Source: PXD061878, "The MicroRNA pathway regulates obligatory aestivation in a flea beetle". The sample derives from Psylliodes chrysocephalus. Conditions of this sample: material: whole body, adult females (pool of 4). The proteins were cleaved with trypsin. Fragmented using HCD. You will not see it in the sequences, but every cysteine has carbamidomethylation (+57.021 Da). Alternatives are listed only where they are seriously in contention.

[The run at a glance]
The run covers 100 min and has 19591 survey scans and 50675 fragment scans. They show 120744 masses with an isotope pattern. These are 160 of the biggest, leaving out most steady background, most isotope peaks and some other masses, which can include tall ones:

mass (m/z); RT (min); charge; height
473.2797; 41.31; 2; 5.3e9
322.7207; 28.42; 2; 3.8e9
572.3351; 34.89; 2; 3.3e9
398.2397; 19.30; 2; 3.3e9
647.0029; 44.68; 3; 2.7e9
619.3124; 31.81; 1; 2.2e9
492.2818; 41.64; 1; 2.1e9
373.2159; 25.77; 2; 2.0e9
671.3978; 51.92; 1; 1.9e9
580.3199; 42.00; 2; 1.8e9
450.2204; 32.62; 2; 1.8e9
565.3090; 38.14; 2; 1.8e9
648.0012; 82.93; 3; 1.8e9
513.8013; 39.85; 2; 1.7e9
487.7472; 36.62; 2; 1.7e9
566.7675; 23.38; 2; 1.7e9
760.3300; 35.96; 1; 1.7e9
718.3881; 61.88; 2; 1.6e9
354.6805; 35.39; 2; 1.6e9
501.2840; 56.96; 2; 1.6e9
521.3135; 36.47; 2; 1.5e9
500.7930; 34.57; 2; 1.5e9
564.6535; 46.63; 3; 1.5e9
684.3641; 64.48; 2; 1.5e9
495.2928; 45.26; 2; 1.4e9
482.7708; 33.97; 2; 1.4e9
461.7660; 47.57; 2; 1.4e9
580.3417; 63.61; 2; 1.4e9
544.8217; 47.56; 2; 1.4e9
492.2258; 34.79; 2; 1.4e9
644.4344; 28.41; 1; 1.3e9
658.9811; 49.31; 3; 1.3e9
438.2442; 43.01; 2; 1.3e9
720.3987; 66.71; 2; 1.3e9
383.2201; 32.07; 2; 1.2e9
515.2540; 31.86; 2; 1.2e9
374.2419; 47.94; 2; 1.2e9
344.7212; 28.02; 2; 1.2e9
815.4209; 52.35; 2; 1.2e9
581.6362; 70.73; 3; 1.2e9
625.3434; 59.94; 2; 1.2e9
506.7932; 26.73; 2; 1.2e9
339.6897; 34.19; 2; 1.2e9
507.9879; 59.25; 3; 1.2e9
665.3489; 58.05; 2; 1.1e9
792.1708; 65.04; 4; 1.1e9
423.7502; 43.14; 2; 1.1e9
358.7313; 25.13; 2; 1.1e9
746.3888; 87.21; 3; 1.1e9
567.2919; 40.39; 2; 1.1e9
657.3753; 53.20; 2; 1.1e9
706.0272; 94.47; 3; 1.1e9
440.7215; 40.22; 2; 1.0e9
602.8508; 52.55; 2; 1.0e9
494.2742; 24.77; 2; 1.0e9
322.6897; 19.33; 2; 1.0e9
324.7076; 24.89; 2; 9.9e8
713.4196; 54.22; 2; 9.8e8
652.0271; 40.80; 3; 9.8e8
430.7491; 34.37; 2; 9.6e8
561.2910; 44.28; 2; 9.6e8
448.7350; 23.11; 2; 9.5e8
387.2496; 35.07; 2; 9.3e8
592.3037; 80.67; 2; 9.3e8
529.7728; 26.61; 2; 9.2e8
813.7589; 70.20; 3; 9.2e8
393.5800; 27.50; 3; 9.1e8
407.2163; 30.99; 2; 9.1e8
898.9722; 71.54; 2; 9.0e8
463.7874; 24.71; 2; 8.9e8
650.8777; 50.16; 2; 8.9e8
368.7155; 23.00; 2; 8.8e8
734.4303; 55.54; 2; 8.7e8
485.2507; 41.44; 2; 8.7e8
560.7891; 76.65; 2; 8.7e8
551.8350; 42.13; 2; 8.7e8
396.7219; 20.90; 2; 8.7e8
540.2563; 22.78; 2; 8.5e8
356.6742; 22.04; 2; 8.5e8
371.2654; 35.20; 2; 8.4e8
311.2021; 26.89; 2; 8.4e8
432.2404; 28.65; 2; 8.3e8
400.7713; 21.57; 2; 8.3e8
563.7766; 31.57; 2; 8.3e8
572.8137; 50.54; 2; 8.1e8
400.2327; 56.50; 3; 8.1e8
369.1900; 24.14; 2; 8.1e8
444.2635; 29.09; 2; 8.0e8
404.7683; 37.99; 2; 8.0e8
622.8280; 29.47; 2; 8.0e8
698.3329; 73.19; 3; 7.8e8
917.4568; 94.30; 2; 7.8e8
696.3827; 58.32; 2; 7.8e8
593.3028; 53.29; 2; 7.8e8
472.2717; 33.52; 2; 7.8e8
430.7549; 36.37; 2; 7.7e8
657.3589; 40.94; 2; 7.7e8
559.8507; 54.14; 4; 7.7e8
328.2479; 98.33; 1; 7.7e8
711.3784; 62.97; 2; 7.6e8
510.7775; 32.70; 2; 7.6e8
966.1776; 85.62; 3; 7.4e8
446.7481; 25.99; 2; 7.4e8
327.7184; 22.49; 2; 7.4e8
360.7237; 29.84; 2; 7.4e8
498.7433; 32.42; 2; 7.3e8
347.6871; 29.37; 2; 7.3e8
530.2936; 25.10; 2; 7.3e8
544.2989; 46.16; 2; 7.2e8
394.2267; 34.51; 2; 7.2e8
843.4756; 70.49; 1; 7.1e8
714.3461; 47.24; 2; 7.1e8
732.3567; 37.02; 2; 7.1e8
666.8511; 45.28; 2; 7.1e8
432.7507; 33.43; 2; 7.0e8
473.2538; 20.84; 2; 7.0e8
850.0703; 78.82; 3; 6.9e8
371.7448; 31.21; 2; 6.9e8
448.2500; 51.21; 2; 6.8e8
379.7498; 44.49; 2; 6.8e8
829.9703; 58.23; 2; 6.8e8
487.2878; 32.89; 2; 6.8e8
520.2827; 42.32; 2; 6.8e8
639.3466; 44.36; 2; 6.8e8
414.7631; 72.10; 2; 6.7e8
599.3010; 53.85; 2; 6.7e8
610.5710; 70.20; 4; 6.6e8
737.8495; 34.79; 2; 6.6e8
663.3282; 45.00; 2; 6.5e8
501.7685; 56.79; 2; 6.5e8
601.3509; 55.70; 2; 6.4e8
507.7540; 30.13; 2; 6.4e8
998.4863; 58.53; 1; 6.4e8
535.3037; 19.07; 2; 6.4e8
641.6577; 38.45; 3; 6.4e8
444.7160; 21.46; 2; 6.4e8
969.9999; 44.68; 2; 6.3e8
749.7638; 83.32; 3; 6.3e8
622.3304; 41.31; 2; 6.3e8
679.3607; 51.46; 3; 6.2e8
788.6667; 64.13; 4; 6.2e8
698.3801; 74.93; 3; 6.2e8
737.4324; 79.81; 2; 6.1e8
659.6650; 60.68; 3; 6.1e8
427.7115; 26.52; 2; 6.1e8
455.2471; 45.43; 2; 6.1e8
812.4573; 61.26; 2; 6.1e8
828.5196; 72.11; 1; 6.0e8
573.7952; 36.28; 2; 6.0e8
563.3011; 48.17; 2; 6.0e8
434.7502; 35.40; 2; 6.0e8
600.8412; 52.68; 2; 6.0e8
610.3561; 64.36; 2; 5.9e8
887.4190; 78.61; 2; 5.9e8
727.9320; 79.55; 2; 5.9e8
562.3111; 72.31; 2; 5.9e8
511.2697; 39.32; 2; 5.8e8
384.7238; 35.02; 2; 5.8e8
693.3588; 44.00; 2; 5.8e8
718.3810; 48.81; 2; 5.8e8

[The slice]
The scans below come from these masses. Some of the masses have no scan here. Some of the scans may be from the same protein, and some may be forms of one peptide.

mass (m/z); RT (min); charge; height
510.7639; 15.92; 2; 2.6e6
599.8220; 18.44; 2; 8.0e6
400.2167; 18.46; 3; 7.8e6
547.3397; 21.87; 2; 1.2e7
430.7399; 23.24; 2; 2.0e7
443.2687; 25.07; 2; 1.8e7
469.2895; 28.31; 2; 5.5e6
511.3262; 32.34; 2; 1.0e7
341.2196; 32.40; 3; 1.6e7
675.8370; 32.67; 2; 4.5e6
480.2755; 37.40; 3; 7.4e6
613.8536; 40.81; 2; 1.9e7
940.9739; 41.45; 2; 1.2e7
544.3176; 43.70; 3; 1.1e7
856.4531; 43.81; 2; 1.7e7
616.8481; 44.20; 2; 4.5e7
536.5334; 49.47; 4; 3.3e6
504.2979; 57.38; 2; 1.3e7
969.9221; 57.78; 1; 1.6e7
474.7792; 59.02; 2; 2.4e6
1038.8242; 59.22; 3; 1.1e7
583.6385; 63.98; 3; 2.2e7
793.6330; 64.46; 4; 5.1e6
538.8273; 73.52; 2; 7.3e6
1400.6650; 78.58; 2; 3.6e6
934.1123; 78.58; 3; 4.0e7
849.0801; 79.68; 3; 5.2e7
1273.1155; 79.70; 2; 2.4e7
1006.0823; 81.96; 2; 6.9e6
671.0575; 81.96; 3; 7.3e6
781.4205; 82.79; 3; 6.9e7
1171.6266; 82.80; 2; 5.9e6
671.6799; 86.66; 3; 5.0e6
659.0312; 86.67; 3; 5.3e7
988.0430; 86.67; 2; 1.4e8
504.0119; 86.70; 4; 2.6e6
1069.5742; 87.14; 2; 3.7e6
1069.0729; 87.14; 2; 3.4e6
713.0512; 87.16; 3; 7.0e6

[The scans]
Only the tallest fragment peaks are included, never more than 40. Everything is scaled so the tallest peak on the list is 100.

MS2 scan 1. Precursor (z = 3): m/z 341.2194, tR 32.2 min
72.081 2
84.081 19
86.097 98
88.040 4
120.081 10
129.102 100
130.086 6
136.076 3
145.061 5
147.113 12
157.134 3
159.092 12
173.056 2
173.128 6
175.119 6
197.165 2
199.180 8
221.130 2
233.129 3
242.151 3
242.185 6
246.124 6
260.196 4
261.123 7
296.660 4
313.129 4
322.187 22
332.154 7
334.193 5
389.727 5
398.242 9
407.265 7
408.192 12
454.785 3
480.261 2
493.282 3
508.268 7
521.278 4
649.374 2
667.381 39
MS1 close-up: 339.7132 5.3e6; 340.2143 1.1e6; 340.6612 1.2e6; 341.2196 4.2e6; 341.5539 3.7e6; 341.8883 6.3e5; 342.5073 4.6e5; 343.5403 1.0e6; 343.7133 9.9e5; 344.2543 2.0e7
Assigned peaks: 147.11 y1, 260.20 y2, 407.27 y3, 667.38 y5, 334.19 y5++, 398.24 y6++, 454.79 y7++, 129.10 y1-H2O, 130.09 y1-NH3, 242.19 y2-H2O, 389.73 y6-NH3++, 199.18 a2, 233.13 int PY-CO, 261.12 int PY, 408.19 int PYF, 521.28 int PYFL, 84.08 imm K-NH3, 86.10 imm L/I, 120.08 imm F, 136.08 imm Y
Best match: IIKPYFLK
Certainty: very strong
Source protein: Receptor expression-enhancing protein (PSYICH_LOCUS10607, A0A9P0CWZ5)

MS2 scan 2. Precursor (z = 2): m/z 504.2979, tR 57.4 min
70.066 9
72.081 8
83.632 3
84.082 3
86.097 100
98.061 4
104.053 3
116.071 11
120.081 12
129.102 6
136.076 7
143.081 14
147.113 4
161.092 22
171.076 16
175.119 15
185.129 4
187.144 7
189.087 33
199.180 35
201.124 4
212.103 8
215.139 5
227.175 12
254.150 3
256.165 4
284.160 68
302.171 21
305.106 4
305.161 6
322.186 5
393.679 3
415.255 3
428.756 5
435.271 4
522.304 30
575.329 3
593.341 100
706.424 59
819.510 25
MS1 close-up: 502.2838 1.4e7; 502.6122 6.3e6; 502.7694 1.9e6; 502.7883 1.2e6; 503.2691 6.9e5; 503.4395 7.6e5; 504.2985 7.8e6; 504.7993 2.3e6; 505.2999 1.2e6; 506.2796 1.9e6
Assigned peaks: 175.12 y1, 322.19 y2, 435.27 y3, 522.30 y4, 593.34 y5, 706.42 y6, 819.51 y7, 189.09 b2, 302.17 b3, 415.26 b4, 305.16 y2-NH3, 575.33 y5-H2O, 171.08 b2-H2O, 284.16 b3-H2O, 161.09 a2, 185.13 int IA, 187.14 int TL-CO, 199.18 int LI-CO, 201.12 int SL, 215.14 int TL, 227.18 int LI, 86.10 imm L/I, 120.08 imm F
Best match: STLIASLFR
Certainty: very strong
Source protein: Uncharacterized protein (PSYICH_LOCUS892, A0A9P0CGI8)

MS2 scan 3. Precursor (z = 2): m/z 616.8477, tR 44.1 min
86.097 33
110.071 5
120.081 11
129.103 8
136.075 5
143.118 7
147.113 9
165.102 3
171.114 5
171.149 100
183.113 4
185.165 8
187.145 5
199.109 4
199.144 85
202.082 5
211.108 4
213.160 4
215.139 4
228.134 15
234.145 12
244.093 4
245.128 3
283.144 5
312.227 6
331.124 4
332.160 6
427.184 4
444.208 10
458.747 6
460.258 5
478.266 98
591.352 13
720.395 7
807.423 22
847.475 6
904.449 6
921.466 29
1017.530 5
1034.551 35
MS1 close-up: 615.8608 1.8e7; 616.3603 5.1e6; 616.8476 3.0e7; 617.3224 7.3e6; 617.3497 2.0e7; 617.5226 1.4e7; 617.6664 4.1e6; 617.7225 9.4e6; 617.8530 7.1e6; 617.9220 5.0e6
Assigned peaks: 147.11 y1, 234.15 y2, 478.27 y4, 591.35 y5, 720.40 y6, 807.42 y7, 921.47 y8, 1034.55 y9, 199.14 b2, 312.23 b3, 129.10 y1-H2O, 460.26 y4-H2O, 904.45 y8-NH3, 1017.53 y9-NH3, 171.15 a2, 185.17 int VL-CO, 202.08 int NS, 213.16 int VL, 228.13 int LN, 245.13 int PF, 331.12 int NSE, 332.16 int PFS, 444.21 int LNSE, 86.10 imm L/I, 120.08 imm F
Best match: VVLNSEIPFSK
Certainty: very strong
Source protein: Large ribosomal subunit protein eL22 (PSYICH_LOCUS12397, A0A9P0D4H6)

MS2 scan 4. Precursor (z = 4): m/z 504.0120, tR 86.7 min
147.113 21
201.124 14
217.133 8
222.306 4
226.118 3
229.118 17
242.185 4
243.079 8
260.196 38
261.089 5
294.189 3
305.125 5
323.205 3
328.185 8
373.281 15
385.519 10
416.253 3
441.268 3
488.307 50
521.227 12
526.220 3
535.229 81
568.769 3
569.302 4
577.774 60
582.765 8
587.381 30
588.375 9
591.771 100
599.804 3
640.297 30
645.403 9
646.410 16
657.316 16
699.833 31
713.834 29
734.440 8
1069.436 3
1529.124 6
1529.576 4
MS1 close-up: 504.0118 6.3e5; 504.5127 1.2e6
Assigned peaks: 147.11 y1, 260.20 y2, 373.28 y3, 488.31 y4, 587.38 y5, 294.19 y5++, 734.44 y6, 416.25 y7++, 599.80 y10++, 657.32 y11++, 1069.44 b9, 242.19 y2-H2O, 569.30 b5-H2O, 328.19 int VDI, 441.27 int VDIL
Best match: LPQFTIDSEIPFVDILK + a calcium ion in place of two protons (+37.947 Da) (site open)
Certainty: strong
Source protein: Serpin domain-containing protein (PSYICH_LOCUS8965, A0A9P0GFL0)

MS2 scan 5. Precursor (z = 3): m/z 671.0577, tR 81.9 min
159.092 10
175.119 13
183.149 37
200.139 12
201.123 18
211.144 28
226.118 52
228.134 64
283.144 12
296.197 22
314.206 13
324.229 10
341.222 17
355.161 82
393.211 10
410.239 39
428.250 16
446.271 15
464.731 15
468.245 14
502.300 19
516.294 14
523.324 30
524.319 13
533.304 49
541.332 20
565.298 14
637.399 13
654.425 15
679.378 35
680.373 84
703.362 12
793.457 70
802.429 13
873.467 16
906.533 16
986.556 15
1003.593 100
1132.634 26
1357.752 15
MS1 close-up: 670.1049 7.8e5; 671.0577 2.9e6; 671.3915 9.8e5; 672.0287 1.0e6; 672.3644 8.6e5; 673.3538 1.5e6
Assigned peaks: 175.12 y1, 446.27 y4, 533.30 y5, 680.37 y6, 793.46 y7, 906.53 y8, 1003.59 y9, 502.30 y9++, 1132.63 y10, 1357.75 y12, 679.38 y12++, 228.13 b2, 341.22 b3, 428.25 b4, 541.33 b5, 410.24 b4-H2O, 523.32 b5-H2O, 200.14 a2, 183.15 int IP-CO, 201.12 int IS, 211.14 int IP, 226.12 int PQ, 296.20 int ISI-H2O, 314.21 int ISI, 324.23 int IIP, 355.16 int PQE, 468.25 int IPQE, 565.30 int PQEPI
Best match: LNISIIPQEPILFSASLR
Certainty: very strong
Source protein: Uncharacterized protein (PSYICH_LOCUS892, A0A9P0CGI8)

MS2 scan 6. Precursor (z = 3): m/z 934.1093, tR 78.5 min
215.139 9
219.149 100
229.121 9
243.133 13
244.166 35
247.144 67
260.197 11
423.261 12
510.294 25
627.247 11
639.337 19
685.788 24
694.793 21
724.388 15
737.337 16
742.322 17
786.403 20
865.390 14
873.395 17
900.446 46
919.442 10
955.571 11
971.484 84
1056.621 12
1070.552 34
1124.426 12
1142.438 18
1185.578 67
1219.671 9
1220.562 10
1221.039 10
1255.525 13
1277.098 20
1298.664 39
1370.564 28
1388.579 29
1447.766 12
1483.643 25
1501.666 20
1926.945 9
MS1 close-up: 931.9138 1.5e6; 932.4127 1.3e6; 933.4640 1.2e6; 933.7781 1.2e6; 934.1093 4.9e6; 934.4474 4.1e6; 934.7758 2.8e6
Assigned peaks: 260.20 y2, 423.26 y3, 510.29 y4, 639.34 y5, 786.40 y6, 900.45 y7, 971.48 y8, 1070.55 y9, 1185.58 y10, 1298.66 y11, 1926.95 y17, 1220.56 y21++, 1277.10 y22++, 247.14 b2, 873.40 b7, 1388.58 b12, 694.79 b12++, 1501.67 b13, 865.39 b15++, 1370.56 b12-H2O, 685.79 b12-H2O++, 1483.64 b13-H2O, 219.15 a2, 229.12 int ID
Best match: FVIDCTHPSEDSILDVANFESYLK picked at isotope +1
Certainty: very strong
Source protein: Large ribosomal subunit protein eL22 (PSYICH_LOCUS12397, A0A9P0D4H6)

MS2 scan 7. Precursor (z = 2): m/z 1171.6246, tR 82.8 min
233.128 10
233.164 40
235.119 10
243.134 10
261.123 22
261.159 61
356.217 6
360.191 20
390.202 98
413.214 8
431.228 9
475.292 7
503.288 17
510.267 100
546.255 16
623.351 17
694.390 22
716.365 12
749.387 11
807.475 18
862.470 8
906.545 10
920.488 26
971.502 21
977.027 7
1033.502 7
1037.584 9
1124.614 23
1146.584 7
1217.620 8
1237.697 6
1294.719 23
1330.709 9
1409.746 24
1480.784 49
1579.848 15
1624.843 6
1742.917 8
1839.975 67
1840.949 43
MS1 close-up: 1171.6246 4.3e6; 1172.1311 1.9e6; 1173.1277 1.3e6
Assigned peaks: 413.21 y3, 510.27 y4, 623.35 y5, 694.39 y6, 807.48 y7, 906.55 y8, 1037.58 y9, 1124.61 y10, 1237.70 y11, 1294.72 y12, 1409.75 y13, 1480.78 y14, 1579.85 y15, 1742.92 y16, 1839.98 y17, 920.49 y17++, 977.03 y18++, 261.16 b2, 390.20 b3, 503.29 b4, 862.47 b7, 233.16 a2, 475.29 a4, 233.13 int PY-CO, 235.12 int PH, 243.13 int LE, 261.12 int PY, 356.22 int LEL, 360.19 int PYV, 431.23 int PYVA, 546.26 int PYVAD
Best match: FLELPYVADGLSMVIALPHEK
Certainty: very strong
Source protein: Serpin domain-containing protein (PSYICH_LOCUS8965, A0A9P0GFL0)

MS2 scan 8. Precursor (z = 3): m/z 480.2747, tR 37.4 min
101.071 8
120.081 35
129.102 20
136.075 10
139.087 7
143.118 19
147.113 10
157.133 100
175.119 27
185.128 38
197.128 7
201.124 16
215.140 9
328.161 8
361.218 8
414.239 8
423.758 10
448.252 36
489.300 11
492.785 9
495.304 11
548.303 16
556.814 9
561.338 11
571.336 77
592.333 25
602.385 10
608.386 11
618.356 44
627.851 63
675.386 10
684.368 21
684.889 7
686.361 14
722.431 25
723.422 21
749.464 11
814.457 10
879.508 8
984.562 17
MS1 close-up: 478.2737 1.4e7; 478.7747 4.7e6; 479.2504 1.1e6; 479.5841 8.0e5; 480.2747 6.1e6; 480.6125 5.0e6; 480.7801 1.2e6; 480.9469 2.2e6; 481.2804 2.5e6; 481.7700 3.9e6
Assigned peaks: 175.12 y1, 571.34 y4, 686.36 y5, 814.46 y6, 984.56 y8, 492.79 y8++, 556.81 y9++, 592.33 y10++, 627.85 y11++, 185.13 b2, 548.30 y9-NH3++, 675.39 y12-H2O++, 157.13 a2, 328.16 int AAQG, 101.07 imm Q
Best match: ALAAQGLKDPWLR
Certainty: strong
Source protein: NADH dehydrogenase [ubiquinone] 1 beta subcomplex subunit 3 (PSYICH_LOCUS14807, A0A9P0DAB4)

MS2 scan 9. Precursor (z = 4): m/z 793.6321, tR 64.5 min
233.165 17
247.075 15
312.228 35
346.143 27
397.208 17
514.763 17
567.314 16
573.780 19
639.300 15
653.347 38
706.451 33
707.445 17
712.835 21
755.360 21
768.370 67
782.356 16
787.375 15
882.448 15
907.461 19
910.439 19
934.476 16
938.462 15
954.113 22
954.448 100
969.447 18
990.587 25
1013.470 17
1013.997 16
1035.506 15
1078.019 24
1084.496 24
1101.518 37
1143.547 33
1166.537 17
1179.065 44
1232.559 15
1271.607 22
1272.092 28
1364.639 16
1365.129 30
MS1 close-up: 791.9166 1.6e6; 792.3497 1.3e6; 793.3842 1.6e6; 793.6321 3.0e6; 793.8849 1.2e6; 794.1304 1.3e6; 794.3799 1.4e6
Assigned peaks: 567.31 y5, 397.21 y7++, 907.46 y8, 1035.51 y9, 1166.54 y10, 882.45 y15++, 1078.02 y18++, 1143.55 y19++, 1179.07 y20++, 1271.61 y22++, 1364.64 y24++, 312.23 b3, 755.36 b20+++, 346.14 int VMD, 1365.13 y24++ 13C
Best match: VLVMDAGQAMEFDHPHLLMQNPEGYLSK picked at isotope +1
Certainty: strong
Lower-ranked matches: VLVMDAGQ(+0.98)AMEFDHPHLLMQNPEGYLSK (very weak)
Deamidation and a 13C precursor both add about 1 Da.
Source protein: Uncharacterized protein (PSYICH_LOCUS892, A0A9P0CGI8)

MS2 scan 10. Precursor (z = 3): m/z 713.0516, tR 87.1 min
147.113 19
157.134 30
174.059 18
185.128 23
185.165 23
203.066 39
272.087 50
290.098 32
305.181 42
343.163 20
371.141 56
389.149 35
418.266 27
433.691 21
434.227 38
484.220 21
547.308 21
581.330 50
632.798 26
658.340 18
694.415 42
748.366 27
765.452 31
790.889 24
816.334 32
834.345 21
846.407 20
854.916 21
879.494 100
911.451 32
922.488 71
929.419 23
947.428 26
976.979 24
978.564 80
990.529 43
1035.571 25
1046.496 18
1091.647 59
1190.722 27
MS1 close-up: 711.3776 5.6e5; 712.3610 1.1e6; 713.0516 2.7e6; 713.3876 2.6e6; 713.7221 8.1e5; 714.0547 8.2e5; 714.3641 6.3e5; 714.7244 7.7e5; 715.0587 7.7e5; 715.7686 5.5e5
Assigned peaks: 147.11 y1, 305.18 y3, 418.27 y4, 581.33 y5, 694.42 y6, 765.45 y7, 879.49 y8, 978.56 y9, 1091.65 y10, 1190.72 y11, 203.07 b2, 290.10 b3, 834.35 b9, 947.43 b10, 1046.50 b11, 272.09 b3-H2O, 816.33 b9-H2O, 929.42 b10-H2O, 157.13 int AL-CO, 185.13 int AL
Best match: SDSVSDATALVLVNALYLSAK
Certainty: very strong
Source protein: Serpin domain-containing protein (PSYICH_LOCUS8965, A0A9P0GFL0)

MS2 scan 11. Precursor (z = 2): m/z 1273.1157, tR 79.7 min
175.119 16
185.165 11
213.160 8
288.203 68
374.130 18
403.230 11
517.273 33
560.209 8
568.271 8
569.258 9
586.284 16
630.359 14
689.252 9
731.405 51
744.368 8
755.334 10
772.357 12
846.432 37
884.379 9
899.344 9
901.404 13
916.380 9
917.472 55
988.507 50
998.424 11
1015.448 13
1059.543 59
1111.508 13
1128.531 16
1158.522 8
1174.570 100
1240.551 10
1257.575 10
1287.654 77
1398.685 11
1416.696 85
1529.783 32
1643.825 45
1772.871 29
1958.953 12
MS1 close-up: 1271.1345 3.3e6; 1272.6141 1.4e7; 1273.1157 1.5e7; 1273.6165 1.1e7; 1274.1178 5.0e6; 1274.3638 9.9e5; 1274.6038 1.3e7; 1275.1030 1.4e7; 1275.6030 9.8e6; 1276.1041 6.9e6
Assigned peaks: 175.12 y1, 288.20 y2, 403.23 y3, 517.27 y4, 630.36 y5, 731.41 y6, 846.43 y7, 917.47 y8, 988.51 y9, 1059.54 y10, 1174.57 y11, 1287.65 y12, 1416.70 y13, 1529.78 y14, 1643.83 y15, 1772.87 y16, 1958.95 y17, 213.16 b2, 586.28 b6, 772.36 b7, 901.40 b8, 1015.45 b9, 1128.53 b10, 1257.58 b11, 1398.69 y13-H2O, 568.27 b6-H2O, 569.26 b6-NH3, 755.33 b7-NH3, 884.38 b8-NH3, 998.42 b9-NH3, 1111.51 b10-NH3, 1240.55 b11-NH3, 185.17 a2, 744.37 a7, 374.13 int GSND
Best match: LVGSNDWENLEIDAAADTINDLR picked at isotope +1
Certainty: strong
Source protein: glutathione transferase (PSYICH_LOCUS1989, A0A9P0G3H6)

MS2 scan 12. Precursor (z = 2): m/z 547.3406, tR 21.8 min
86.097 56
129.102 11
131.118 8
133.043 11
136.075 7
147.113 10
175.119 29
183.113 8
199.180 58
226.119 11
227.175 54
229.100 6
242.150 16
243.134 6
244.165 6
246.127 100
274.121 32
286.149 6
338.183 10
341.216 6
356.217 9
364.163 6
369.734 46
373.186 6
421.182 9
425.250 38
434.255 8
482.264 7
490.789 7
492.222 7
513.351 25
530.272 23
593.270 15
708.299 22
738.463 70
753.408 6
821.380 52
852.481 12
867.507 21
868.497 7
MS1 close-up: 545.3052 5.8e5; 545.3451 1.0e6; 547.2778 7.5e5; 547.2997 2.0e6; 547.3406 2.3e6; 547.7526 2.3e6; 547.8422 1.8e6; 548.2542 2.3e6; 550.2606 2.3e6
Assigned peaks: 175.12 y1, 513.35 y4, 738.46 y6, 369.73 y6++, 867.51 y7, 434.26 y7++, 227.18 b2, 356.22 b3, 425.25 y7-H2O++, 199.18 a2, 226.12 int PQ, 243.13 int LE, 86.10 imm L/I
Best match: LLEPQPLKR
Certainty: very strong
Source protein: Serpin domain-containing protein (PSYICH_LOCUS8965, A0A9P0GFL0)
Likely co-fragmented peptide: CILDTAGGCK (2+, m/z 547.75): 147.11 y1, 274.12 b2, 364.16 y3, 492.22 y5, 593.27 y6, 708.30 y7, 821.38 y8

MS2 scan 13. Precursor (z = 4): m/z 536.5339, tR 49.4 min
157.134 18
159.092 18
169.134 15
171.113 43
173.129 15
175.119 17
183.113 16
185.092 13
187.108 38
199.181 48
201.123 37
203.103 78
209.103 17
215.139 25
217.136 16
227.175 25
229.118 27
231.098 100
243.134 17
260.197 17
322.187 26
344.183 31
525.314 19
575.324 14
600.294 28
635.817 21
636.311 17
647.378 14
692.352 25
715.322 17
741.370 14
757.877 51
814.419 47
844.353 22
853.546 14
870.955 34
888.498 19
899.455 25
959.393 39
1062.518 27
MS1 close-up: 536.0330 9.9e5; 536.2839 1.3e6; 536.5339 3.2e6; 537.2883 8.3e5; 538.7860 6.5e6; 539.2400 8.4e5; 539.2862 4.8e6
Assigned peaks: 260.20 y2, 525.31 y4, 899.46 y8, 1062.52 y9, 600.29 y10++, 635.82 y11++, 692.35 y12++, 757.88 y13++, 814.42 y14++, 870.96 y15++, 171.11 b2, 322.19 int LAH, 344.18 int TEL
Best match: AVTELLMLAHYSATDQHIK picked at isotope +2
Certainty: very strong
Source protein: Uncharacterized protein (PSYICH_LOCUS6925, A0A9P0CTR1)

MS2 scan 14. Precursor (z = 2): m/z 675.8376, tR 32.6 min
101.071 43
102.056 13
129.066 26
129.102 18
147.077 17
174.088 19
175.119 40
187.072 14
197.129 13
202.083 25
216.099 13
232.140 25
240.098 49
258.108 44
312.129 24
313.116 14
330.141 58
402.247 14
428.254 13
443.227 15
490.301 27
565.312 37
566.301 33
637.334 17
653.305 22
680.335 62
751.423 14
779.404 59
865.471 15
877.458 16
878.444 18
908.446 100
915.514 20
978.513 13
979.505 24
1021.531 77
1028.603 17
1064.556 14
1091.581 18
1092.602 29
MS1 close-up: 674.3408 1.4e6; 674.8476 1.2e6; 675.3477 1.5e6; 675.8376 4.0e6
Assigned peaks: 175.12 y1, 232.14 y2, 402.25 y4, 565.31 y5, 680.34 y6, 779.40 y7, 908.45 y8, 1021.53 y9, 202.08 b2, 330.14 b3, 443.23 b4, 312.13 b3-H2O, 313.12 b3-NH3, 174.09 a2, 216.10 int SQ, 101.07 imm Q, 102.06 imm E
Best match: NSQLEVDYAVGR
Certainty: very strong
Source protein: PCI domain-containing protein (PSYICH_LOCUS15174, A0A9P0D6L5)

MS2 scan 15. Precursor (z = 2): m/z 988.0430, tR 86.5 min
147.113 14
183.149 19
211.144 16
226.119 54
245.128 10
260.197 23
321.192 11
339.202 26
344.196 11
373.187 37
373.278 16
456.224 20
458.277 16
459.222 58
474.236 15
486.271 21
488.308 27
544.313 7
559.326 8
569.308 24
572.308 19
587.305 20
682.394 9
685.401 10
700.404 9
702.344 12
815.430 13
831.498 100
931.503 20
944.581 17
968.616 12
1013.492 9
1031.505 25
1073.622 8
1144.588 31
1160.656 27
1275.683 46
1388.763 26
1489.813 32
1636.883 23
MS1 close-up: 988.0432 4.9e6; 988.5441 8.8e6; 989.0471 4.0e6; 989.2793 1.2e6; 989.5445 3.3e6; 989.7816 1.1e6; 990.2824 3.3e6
Compared with scan 4, the neutral mass is about 37.95 Da lighter. Recurring here: that scan's y1, y2, y3 and y4. Moved by the same mass: that scan's b9 to 1031.51.
Assigned peaks: 147.11 y1, 260.20 y2, 373.28 y3, 488.31 y4, 831.50 y7, 944.58 y8, 1073.62 y9, 1160.66 y10, 1275.68 y11, 1388.76 y12, 1489.81 y13, 1636.88 y14, 931.50 y16++, 211.14 b2, 339.20 b3, 486.27 b4, 700.40 b6, 815.43 b7, 1031.51 b9, 1144.59 b10, 321.19 b3-H2O, 569.31 b5-H2O, 682.39 b6-H2O, 1013.49 b9-H2O, 183.15 a2, 458.28 a4, 226.12 int PQ, 245.13 int PF, 344.20 int PFV, 373.19 int PQF, 459.22 int PFVD, 474.24 int PQFT, 572.31 int PFVDI, 702.34 int PQFTID
Best match: LPQFTIDSEIPFVDILK
Certainty: very strong
Source protein: Serpin domain-containing protein (PSYICH_LOCUS8965, A0A9P0GFL0)

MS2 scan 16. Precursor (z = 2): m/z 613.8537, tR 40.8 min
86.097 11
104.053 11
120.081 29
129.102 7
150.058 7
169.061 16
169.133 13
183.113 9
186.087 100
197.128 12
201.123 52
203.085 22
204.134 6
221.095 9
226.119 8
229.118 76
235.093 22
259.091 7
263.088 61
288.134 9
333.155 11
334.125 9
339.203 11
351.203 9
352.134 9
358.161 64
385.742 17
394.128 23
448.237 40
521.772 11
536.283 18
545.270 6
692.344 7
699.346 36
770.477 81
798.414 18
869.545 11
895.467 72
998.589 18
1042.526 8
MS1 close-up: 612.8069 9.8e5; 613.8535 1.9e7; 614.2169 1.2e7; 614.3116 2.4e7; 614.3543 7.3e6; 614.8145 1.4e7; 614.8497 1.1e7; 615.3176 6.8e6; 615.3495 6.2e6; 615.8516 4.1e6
Assigned peaks: 770.48 y7, 385.74 y7++, 869.55 y8, 998.59 y9, 229.12 b2, 358.16 b3, 129.10 y1-H2O, 201.12 a2, 339.20 int PQL, 86.10 imm L/I
Best match: VEEVPQLLATK
Certainty: strong
Source protein: NADH dehydrogenase [ubiquinone] 1 beta subcomplex subunit 3 (PSYICH_LOCUS14807, A0A9P0DAB4)

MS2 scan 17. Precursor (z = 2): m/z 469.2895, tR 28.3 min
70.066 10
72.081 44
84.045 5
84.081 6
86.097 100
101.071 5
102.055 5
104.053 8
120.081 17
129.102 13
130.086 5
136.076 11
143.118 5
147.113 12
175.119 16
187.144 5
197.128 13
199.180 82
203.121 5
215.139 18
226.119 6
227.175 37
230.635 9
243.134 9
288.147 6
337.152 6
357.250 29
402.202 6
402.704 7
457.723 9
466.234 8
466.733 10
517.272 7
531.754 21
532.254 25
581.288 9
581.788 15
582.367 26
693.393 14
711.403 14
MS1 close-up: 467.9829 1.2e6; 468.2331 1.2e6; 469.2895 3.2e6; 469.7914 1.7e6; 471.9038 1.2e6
Compared with scan 12, this peptide measures about 156.10 Da lighter. The peaks in common include scan 12's b2. Moved by the same mass: scan 12's y4 to 357.25 (y3 here), y7 to 711.40 (y6 here).
Assigned peaks: 147.11 y1, 357.25 y3, 711.40 y6, 227.18 b2, 129.10 y1-H2O, 130.09 y1-NH3, 693.39 y6-H2O, 199.18 a2, 215.14 int LE-CO, 226.12 int PQ, 243.13 int LE, 70.07 imm P, 84.05 imm E-H2O, 84.08 imm K-NH3, 86.10 imm L/I, 101.07 imm Q, 102.06 imm E
Best match: LLEPQPLK
Certainty: very strong
Source protein: Serpin domain-containing protein (PSYICH_LOCUS8965, A0A9P0GFL0)

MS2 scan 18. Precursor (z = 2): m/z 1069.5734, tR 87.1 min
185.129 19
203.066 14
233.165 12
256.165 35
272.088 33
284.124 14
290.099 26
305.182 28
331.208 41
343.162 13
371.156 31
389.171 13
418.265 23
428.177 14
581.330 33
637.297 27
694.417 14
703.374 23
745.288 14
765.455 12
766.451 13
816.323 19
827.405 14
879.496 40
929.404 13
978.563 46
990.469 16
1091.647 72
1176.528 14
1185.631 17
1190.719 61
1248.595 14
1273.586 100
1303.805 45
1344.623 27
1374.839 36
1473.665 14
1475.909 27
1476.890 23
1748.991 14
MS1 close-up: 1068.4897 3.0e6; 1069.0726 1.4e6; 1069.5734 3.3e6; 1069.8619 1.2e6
Assigned peaks: 305.18 y3, 418.27 y4, 581.33 y5, 694.42 y6, 765.46 y7, 879.50 y8, 978.56 y9, 1091.65 y10, 1190.72 y11, 1303.81 y12, 1374.84 y13, 1475.91 y14, 1748.99 y17, 203.07 b2, 290.10 b3, 389.17 b4, 272.09 b3-H2O, 371.16 b4-H2O, 185.13 int AL, 766.45 y7 13C
Best match: SDSVSDATALVLVNALYLSAK picked at isotope +1
Certainty: very strong
Source protein: Serpin domain-containing protein (PSYICH_LOCUS8965, A0A9P0GFL0)

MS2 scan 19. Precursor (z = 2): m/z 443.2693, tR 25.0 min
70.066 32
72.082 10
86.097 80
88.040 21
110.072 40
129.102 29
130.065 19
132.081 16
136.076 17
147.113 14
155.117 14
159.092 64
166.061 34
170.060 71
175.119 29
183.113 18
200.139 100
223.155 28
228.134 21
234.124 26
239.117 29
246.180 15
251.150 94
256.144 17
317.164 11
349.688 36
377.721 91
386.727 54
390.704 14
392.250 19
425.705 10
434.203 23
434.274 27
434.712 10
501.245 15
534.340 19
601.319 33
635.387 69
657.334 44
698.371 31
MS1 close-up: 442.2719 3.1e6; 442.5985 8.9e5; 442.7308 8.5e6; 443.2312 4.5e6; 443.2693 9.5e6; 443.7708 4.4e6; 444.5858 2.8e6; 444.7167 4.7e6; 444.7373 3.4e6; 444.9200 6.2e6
Assigned peaks: 175.12 y1, 534.34 y4, 635.39 y5, 386.73 y6++, 251.15 b2, 377.72 y6-H2O++, 223.16 a2, 72.08 imm V, 86.10 imm L/I, 110.07 imm H
Best match: LHTLVFR
Certainty: moderate
Source protein: NADH dehydrogenase [ubiquinone] 1 beta subcomplex subunit 3 (PSYICH_LOCUS14807, A0A9P0DAB4), if the peptide is right

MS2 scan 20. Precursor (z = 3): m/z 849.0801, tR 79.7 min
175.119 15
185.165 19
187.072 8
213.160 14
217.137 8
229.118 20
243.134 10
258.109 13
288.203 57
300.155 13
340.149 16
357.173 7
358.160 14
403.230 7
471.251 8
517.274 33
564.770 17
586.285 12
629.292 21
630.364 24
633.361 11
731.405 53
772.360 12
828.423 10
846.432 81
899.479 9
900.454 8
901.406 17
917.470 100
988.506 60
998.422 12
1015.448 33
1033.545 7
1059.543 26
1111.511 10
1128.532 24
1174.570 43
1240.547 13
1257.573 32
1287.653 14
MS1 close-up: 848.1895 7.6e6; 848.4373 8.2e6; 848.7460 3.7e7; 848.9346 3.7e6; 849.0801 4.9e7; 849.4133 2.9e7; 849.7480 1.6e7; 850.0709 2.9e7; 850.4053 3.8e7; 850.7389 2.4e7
Assigned peaks: 175.12 y1, 288.20 y2, 403.23 y3, 517.27 y4, 731.41 y6, 846.43 y7, 917.47 y8, 988.51 y9, 1059.54 y10, 1174.57 y11, 1287.65 y12, 213.16 b2, 471.25 b5, 586.29 b6, 772.36 b7, 901.41 b8, 1015.45 b9, 1128.53 b10, 1257.57 b11, 828.42 y7-H2O, 998.42 b9-NH3, 1111.51 b10-NH3, 1240.55 b11-NH3, 185.17 a2, 187.07 int DA, 229.12 int ID, 243.13 int LE, 258.11 int DAA, 300.16 int IDA, 340.15 int EID-H2O, 358.16 int EID
Best match: LVGSNDWENLEIDAAADTINDLR picked at isotope +1
Certainty: strong
Source protein: glutathione transferase (PSYICH_LOCUS1989, A0A9P0G3H6)

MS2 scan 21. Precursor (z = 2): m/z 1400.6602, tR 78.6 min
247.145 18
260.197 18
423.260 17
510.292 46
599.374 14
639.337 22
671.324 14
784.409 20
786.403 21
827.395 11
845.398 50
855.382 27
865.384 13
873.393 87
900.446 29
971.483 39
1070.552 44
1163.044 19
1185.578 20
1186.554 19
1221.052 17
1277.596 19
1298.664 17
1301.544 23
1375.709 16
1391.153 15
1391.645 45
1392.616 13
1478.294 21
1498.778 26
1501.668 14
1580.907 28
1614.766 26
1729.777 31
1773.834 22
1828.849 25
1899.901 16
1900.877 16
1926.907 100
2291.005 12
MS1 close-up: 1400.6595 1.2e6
Assigned peaks: 260.20 y2, 423.26 y3, 510.29 y4, 639.34 y5, 786.40 y6, 900.45 y7, 971.48 y8, 1070.55 y9, 1185.58 y10, 1298.66 y11, 1498.78 y13, 1163.04 y20++, 247.15 b2, 873.39 b7, 1301.54 b11, 1501.67 b13, 1729.78 b15, 865.38 b15++, 1828.85 b16, 855.38 b7-H2O, 845.40 a7, 1391.15 parent-H2O++, 1391.65 parent-NH3++
Best match: FVIDCTHPSEDSILDVANFESYLK picked at isotope +1
Certainty: very strong
Source protein: Large ribosomal subunit protein eL22 (PSYICH_LOCUS12397, A0A9P0D4H6)

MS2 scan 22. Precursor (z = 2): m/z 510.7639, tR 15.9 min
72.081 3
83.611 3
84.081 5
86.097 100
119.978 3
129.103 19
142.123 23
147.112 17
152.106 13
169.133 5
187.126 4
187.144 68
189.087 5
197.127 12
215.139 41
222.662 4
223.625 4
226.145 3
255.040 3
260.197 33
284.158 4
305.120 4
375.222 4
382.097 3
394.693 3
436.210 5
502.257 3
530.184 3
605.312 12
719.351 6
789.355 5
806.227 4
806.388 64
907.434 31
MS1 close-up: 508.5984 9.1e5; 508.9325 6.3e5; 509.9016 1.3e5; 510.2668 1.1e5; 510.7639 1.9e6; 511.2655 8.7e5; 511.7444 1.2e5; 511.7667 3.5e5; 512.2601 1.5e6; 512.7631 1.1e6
Assigned peaks: 147.11 y1, 260.20 y2, 375.22 y3, 605.31 y5, 719.35 y6, 806.39 y7, 907.43 y8, 215.14 b2, 129.10 y1-H2O, 789.36 y7-NH3, 394.69 y7-H2O++, 197.13 b2-H2O, 284.16 b3-H2O, 187.14 a2, 189.09 int TS, 84.08 imm K-NH3, 86.10 imm L/I
Best match: LTSNTEDLK
Certainty: very strong
Source protein: Serpin domain-containing protein (PSYICH_LOCUS8965, A0A9P0GFL0)

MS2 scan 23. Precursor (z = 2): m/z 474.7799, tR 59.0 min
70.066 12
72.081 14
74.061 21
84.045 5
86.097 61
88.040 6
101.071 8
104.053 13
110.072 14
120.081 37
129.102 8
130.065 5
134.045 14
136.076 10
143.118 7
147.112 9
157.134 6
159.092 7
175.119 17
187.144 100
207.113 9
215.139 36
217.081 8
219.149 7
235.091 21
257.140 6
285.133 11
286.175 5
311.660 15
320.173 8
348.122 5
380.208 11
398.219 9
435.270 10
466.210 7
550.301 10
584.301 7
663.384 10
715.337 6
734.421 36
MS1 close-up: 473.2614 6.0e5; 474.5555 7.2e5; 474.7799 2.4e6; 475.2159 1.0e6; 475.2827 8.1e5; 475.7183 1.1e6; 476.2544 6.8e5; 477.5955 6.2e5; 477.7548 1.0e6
Assigned peaks: 175.12 y1, 435.27 y3, 550.30 y4, 663.38 y5, 734.42 y6, 215.14 b2, 286.18 b3, 74.06 a1, 187.14 a2, 86.10 imm L/I, 88.04 imm D, 120.08 imm F
Best match: TLALDFLR
Certainty: very strong
Source protein: Uncharacterized protein (PSYICH_LOCUS2284, A0A9P0CLV3)

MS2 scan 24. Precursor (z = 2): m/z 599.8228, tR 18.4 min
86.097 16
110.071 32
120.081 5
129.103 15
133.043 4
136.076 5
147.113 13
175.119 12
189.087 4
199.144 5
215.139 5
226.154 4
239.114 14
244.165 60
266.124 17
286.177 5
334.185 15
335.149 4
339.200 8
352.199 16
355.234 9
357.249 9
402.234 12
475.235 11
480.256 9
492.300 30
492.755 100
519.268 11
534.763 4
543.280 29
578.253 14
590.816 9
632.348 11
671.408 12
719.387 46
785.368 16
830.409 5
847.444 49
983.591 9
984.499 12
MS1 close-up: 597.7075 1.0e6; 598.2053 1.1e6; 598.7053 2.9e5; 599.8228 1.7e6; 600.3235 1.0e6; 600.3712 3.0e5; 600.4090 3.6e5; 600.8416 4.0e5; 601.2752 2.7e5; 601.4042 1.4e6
Assigned peaks: 175.12 y1, 335.15 y2, 519.27 y4, 632.35 y5, 719.39 y6, 847.44 y7, 984.50 y8, 492.76 y8++, 543.28 y9++, 215.14 b2, 352.20 b3, 480.26 b4, 830.41 y7-NH3, 534.76 y9-NH3++, 334.19 b3-H2O, 590.82 parent-H2O++, 239.11 int TH, 266.12 int HQ, 86.10 imm L/I, 110.07 imm H, 133.04 imm C(cam)
Best match: ITHQSLAICR
Certainty: very strong
Source protein: glutathione transferase (PSYICH_LOCUS1666, A0A9P0G8A0)

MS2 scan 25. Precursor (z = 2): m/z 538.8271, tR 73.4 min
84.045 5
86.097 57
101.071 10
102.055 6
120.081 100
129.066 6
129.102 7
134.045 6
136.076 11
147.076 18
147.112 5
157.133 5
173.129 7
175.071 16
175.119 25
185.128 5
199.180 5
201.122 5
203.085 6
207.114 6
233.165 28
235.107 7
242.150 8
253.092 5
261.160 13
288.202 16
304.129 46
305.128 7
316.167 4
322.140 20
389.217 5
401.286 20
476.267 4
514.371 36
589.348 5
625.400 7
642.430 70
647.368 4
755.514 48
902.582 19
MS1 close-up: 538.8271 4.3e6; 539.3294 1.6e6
Assigned peaks: 175.12 y1, 288.20 y2, 401.29 y3, 514.37 y4, 642.43 y5, 755.51 y6, 902.58 y7, 175.07 b2, 322.14 b3, 625.40 y5-NH3, 304.13 b3-H2O, 147.08 a2, 207.11 int SF-CO, 233.17 int FL-CO, 235.11 int SF, 242.15 int LQ, 261.16 int FL, 389.22 int FLQ, 84.05 imm Q-NH3, 86.10 imm L/I, 101.07 imm Q, 120.08 imm F
Best match: SSFLQLLLR
Certainty: very strong
Source protein: Uncharacterized protein (PSYICH_LOCUS892, A0A9P0CGI8)

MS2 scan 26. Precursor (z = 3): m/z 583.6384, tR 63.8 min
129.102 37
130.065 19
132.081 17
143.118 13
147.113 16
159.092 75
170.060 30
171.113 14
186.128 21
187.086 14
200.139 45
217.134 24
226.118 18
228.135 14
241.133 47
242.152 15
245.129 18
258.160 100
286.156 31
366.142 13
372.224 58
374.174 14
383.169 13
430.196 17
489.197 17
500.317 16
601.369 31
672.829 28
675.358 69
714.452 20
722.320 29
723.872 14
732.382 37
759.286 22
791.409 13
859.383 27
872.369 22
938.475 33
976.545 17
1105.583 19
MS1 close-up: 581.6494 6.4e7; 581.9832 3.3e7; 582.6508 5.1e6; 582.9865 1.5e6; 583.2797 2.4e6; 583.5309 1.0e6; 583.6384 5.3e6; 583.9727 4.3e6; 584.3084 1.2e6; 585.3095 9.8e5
Assigned peaks: 147.11 y1, 372.22 y3, 500.32 y4, 601.37 y5, 714.45 y6, 976.55 y8, 1105.58 y9, 675.36 y11++, 732.38 y12++, 286.16 b2, 129.10 y1-H2O, 242.15 y4-NH3++, 723.87 y12-NH3++, 383.17 b3-NH3, 258.16 a2, 217.13 int PF-CO, 226.12 int PQ, 245.13 int PF, 489.20 int PFED, 159.09 imm W
Best match: WVNPFEDFLTKPQK
Certainty: very strong
Source protein: Serpin domain-containing protein (PSYICH_LOCUS8965, A0A9P0GFL0)

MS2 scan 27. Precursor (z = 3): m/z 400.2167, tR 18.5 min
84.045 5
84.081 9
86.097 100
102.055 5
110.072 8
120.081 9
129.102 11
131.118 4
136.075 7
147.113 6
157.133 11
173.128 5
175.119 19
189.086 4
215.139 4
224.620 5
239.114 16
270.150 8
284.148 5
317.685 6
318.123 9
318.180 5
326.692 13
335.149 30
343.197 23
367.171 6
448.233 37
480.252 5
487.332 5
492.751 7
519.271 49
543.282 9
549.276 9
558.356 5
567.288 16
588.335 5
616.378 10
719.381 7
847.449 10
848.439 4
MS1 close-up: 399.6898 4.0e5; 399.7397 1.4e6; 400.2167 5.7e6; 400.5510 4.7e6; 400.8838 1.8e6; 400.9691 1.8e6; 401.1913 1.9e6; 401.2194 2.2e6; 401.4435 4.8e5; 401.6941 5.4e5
Same neutral mass as scan 24, at another charge and at about the same time. The peaks in common include scan 24's b4, y1, y2, y4, y6, y7, y8++ and y9++.
Assigned peaks: 175.12 y1, 335.15 y2, 448.23 y3, 224.62 y3++, 519.27 y4, 719.38 y6, 847.45 y7, 492.75 y8++, 543.28 y9++, 215.14 b2, 480.25 b4, 567.29 b5, 284.15 b5++, 318.12 y2-NH3, 549.28 b5-H2O, 239.11 int TH, 367.17 int THQ, 84.05 imm Q-NH3, 86.10 imm L/I, 110.07 imm H
Best match: ITHQSLAICR
Certainty: very strong
Source protein: glutathione transferase (PSYICH_LOCUS1666, A0A9P0G8A0)

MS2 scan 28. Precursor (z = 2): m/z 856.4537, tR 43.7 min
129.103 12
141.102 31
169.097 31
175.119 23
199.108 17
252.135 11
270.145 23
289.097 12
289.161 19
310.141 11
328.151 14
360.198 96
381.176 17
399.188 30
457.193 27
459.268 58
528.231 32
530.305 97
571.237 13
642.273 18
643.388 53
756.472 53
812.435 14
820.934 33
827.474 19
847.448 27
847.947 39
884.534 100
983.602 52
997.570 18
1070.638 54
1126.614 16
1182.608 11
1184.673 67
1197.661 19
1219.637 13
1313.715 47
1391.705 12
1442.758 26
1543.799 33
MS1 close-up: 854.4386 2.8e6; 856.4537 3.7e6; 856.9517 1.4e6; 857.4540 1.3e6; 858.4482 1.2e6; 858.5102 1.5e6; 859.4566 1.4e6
Assigned peaks: 175.12 y1, 289.16 y2, 360.20 y3, 459.27 y4, 530.31 y5, 643.39 y6, 756.47 y7, 884.53 y8, 983.60 y9, 1070.64 y10, 1184.67 y11, 1313.72 y12, 1442.76 y13, 1543.80 y14, 820.93 y15++, 169.10 b2, 270.15 b3, 399.19 b4, 528.23 b5, 642.27 b6, 1182.61 b11, 252.14 b3-H2O, 381.18 b4-H2O, 141.10 a2, 847.45 parent-H2O++, 847.95 parent-NH3++, 199.11 int PT, 310.14 int PTE-H2O, 328.15 int PTE, 457.19 int PTEE, 571.24 int PTEEN
Best match: APTEENSVQLLAVANR
Certainty: very strong
Source protein: Serpin domain-containing protein (PSYICH_LOCUS8965, A0A9P0GFL0)

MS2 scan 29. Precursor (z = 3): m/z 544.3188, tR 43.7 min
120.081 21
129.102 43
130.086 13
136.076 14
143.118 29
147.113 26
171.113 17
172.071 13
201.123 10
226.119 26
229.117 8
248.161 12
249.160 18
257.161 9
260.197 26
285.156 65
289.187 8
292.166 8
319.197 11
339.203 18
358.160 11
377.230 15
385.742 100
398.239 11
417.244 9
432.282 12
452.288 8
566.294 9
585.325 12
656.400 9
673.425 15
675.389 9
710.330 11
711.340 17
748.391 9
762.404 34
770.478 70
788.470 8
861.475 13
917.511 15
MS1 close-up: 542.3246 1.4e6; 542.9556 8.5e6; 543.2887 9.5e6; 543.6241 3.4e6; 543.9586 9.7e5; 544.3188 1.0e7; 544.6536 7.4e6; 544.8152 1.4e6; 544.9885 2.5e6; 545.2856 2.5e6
Compared with scan 16, the neutral mass is about 404.24 Da heavier. Shared peaks include scan 16's y7 and y7++. Moved by the same mass: scan 16's b3 to 762.40 (b6 here).
Assigned peaks: 147.11 y1, 248.16 y2, 319.20 y3, 432.28 y4, 673.43 y6, 770.48 y7, 385.74 y7++, 762.40 b6, 861.48 b7, 129.10 y1-H2O, 130.09 y1-NH3, 656.40 y6-NH3, 377.23 y7-NH3++, 249.16 a2, 201.12 int VE-CO, 226.12 int PQ, 229.12 int VE, 292.17 int YK, 339.20 int PQL, 358.16 int VEE, 452.29 int PQLL, 136.08 imm Y
Best match: IYKVEEVPQLLATK
Certainty: very strong
Source protein: NADH dehydrogenase [ubiquinone] 1 beta subcomplex subunit 3 (PSYICH_LOCUS14807, A0A9P0DAB4)

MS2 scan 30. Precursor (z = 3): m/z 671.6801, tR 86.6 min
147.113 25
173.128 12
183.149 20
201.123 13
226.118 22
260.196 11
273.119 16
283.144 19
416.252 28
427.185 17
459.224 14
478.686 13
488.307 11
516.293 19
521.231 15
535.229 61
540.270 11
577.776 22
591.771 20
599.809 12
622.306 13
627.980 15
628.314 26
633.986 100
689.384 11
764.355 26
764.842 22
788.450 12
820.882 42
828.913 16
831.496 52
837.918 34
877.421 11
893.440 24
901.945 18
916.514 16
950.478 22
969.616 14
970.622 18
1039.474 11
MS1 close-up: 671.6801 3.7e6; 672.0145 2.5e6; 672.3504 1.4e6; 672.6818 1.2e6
Same neutral mass as scan 4, at another charge and at about the same time. The peaks in common include scan 4's y1, y2, y4, y7++ and y10++.
Assigned peaks: 147.11 y1, 260.20 y2, 488.31 y4, 831.50 y7, 416.25 y7++, 599.81 y10++, 837.92 y14++, 901.95 y15++, 950.48 y16++, 633.99 y16+++, 828.91 y14-H2O++, 893.44 y15-NH3++, 183.15 a2, 459.22 int PFVD
Best match: LPQFTIDSEIPFVDILK with a calcium ion in place of two protons (+37.947 Da); the site is not settled
Certainty: strong
Source protein: Serpin domain-containing protein (PSYICH_LOCUS8965, A0A9P0GFL0)

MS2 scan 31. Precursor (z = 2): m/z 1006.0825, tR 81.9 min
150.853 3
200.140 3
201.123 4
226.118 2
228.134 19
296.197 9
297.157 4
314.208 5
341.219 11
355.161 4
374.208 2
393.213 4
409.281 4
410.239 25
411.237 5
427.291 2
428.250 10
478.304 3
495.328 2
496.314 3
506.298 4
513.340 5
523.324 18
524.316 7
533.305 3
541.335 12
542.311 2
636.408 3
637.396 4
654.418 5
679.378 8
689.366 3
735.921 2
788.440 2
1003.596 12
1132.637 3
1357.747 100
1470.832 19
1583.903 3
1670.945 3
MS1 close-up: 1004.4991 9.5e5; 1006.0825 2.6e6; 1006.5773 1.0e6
The same neutral mass as scan 5, at another charge and at about the same time. Shared peaks include scan 5's b3, b4, b5, y5, y9, y10, y12 and y12++.
Assigned peaks: 533.31 y5, 1003.60 y9, 1132.64 y10, 1357.75 y12, 679.38 y12++, 1470.83 y13, 735.92 y13++, 1583.90 y14, 1670.95 y15, 228.13 b2, 341.22 b3, 428.25 b4, 541.34 b5, 654.42 b6, 410.24 b4-H2O, 523.32 b5-H2O, 636.41 b6-H2O, 637.40 b6-NH3, 200.14 a2, 513.34 a5, 201.12 int IS, 226.12 int PQ, 296.20 int ISI-H2O, 314.21 int ISI, 355.16 int PQE, 427.29 int ISII
Best match: LNISIIPQEPILFSASLR
Certainty: strong
Source protein: Uncharacterized protein (PSYICH_LOCUS892, A0A9P0CGI8)

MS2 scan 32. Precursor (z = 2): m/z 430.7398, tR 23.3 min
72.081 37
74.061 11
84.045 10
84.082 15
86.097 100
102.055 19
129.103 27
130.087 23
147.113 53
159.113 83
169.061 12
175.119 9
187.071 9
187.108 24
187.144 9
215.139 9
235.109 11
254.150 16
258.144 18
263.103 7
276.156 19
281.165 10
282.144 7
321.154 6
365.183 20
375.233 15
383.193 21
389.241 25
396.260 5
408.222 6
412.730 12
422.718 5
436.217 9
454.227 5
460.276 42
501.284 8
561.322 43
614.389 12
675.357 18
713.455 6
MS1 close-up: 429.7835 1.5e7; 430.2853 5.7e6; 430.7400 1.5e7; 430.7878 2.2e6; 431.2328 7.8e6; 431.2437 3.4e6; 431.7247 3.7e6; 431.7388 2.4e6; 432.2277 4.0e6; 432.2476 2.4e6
Assigned peaks: 147.11 y1, 276.16 y2, 389.24 y3, 460.28 y4, 561.32 y5, 281.17 y5++, 187.07 b2, 129.10 y1-H2O, 130.09 y1-NH3, 258.14 y2-H2O, 169.06 b2-H2O, 282.14 b3-H2O, 383.19 b4-H2O, 454.23 b5-H2O, 102.06 a1, 187.14 int LT-CO, 215.14 int LT, 74.06 imm T, 84.05 imm E-H2O, 84.08 imm K-NH3, 86.10 imm L/I
Best match: EGLTALEK
Certainty: very strong
Source protein: Serpin domain-containing protein (PSYICH_LOCUS8965, A0A9P0GFL0)

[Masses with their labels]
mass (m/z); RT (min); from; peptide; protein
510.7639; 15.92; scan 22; LTSNTEDLK; Serpin domain-containing protein (A0A9P0GFL0)
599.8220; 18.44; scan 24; ITHQSLAICR; glutathione transferase (A0A9P0G8A0)
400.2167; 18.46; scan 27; ITHQSLAICR; glutathione transferase (A0A9P0G8A0)
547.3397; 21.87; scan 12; LLEPQPLKR; Serpin domain-containing protein (A0A9P0GFL0)
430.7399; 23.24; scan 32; EGLTALEK; Serpin domain-containing protein (A0A9P0GFL0)
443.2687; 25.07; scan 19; LHTLVFR (uncertain); NADH dehydrogenase [ubiquinone] 1 beta subcomplex subunit 3 (A0A9P0DAB4), if the peptide is right
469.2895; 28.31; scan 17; LLEPQPLK; Serpin domain-containing protein (A0A9P0GFL0)
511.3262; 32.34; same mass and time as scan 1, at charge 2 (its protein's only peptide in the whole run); IIKPYFLK; Receptor expression-enhancing protein (A0A9P0CWZ5) (rests on one peptide)
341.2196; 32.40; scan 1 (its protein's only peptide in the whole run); IIKPYFLK; Receptor expression-enhancing protein (A0A9P0CWZ5) (rests on one peptide)
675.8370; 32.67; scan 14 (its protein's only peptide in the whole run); NSQLEVDYAVGR; PCI domain-containing protein (A0A9P0D6L5) (rests on one peptide)
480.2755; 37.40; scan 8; ALAAQGLKDPWLR; NADH dehydrogenase [ubiquinone] 1 beta subcomplex subunit 3 (A0A9P0DAB4)
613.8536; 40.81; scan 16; VEEVPQLLATK; NADH dehydrogenase [ubiquinone] 1 beta subcomplex subunit 3 (A0A9P0DAB4)
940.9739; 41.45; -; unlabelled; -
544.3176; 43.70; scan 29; IYKVEEVPQLLATK; NADH dehydrogenase [ubiquinone] 1 beta subcomplex subunit 3 (A0A9P0DAB4)
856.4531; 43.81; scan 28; APTEENSVQLLAVANR; Serpin domain-containing protein (A0A9P0GFL0)
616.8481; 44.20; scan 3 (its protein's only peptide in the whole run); VVLNSEIPFSK; Large ribosomal subunit protein eL22 (A0A9P0D4H6) (rests on one peptide)
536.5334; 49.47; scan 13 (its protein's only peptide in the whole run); AVTELLMLAHYSATDQHIK picked at isotope +2; Uncharacterized protein (A0A9P0CTR1) (rests on one peptide)
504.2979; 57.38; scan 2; STLIASLFR; Uncharacterized protein (A0A9P0CGI8)
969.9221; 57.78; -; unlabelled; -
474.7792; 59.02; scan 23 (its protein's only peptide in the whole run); TLALDFLR; Uncharacterized protein (A0A9P0CLV3) (rests on one peptide)
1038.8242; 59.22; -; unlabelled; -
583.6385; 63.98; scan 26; WVNPFEDFLTKPQK; Serpin domain-containing protein (A0A9P0GFL0)
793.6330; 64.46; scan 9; VLVMDAGQAMEFDHPHLLMQNPEGYLSK picked at isotope +1; Uncharacterized protein (A0A9P0CGI8)
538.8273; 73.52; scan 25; SSFLQLLLR; Uncharacterized protein (A0A9P0CGI8)
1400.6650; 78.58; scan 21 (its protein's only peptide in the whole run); FVIDCTHPSEDSILDVANFESYLK picked at isotope +1; Large ribosomal subunit protein eL22 (A0A9P0D4H6) (rests on one peptide)
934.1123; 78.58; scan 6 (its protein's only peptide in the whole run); FVIDCTHPSEDSILDVANFESYLK picked at isotope +1; Large ribosomal subunit protein eL22 (A0A9P0D4H6) (rests on one peptide)
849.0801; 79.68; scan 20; LVGSNDWENLEIDAAADTINDLR picked at isotope +1; glutathione transferase (A0A9P0G3H6)
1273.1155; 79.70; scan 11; LVGSNDWENLEIDAAADTINDLR picked at isotope +1; glutathione transferase (A0A9P0G3H6)
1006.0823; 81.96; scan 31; LNISIIPQEPILFSASLR; Uncharacterized protein (A0A9P0CGI8)
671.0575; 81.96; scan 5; LNISIIPQEPILFSASLR; Uncharacterized protein (A0A9P0CGI8)
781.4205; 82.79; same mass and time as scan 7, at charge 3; FLELPYVADGLSMVIALPHEK; Serpin domain-containing protein (A0A9P0GFL0)
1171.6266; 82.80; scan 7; FLELPYVADGLSMVIALPHEK; Serpin domain-containing protein (A0A9P0GFL0)
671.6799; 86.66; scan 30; LPQFTIDSEIPFVDILK and a calcium ion in place of two protons (+37.947 Da), position not fixed by the fragments; Serpin domain-containing protein (A0A9P0GFL0)
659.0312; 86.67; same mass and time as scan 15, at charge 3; LPQFTIDSEIPFVDILK; Serpin domain-containing protein (A0A9P0GFL0)
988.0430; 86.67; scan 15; LPQFTIDSEIPFVDILK; Serpin domain-containing protein (A0A9P0GFL0)
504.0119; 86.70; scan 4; LPQFTIDSEIPFVDILK and a calcium ion in place of two protons (+37.947 Da), position not fixed by the fragments; Serpin domain-containing protein (A0A9P0GFL0)
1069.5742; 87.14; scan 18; SDSVSDATALVLVNALYLSAK picked at isotope +1; Serpin domain-containing protein (A0A9P0GFL0)
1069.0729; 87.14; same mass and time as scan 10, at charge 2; SDSVSDATALVLVNALYLSAK; Serpin domain-containing protein (A0A9P0GFL0)
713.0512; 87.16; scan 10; SDSVSDATALVLVNALYLSAK; Serpin domain-containing protein (A0A9P0GFL0)

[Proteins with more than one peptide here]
- Scans 2, 5, 9, 25 and 31: 4 peptides of Uncharacterized protein (PSYICH_LOCUS892, A0A9P0CGI8). These scans cover residues 458-466, 1143-1151, 1176-1193 and 1301-1328 of its 1371 residues.
- Scans 3, 6 and 21: 2 peptides of Large ribosomal subunit protein eL22 (PSYICH_LOCUS12397, A0A9P0D4H6). These scans cover residues 34-57 and 89-99 of its 148 residues.
- Scans 4, 7, 10, 12, 15, 17, 18, 22, 26, 28, 30 and 32: 9 peptides of Serpin domain-containing protein (PSYICH_LOCUS8965, A0A9P0GFL0). These scans cover residues 17-32, 100-108, 172-206, 238-266, 271-279 and 286-302 of its 397 residues.
- Scans 8, 16 and 29: 3 peptides of NADH dehydrogenase [ubiquinone] 1 beta subcomplex subunit 3 (PSYICH_LOCUS14807, A0A9P0DAB4). These scans cover residues 20-33 and 35-47 of its 103 residues. Scan 19 may belong here too.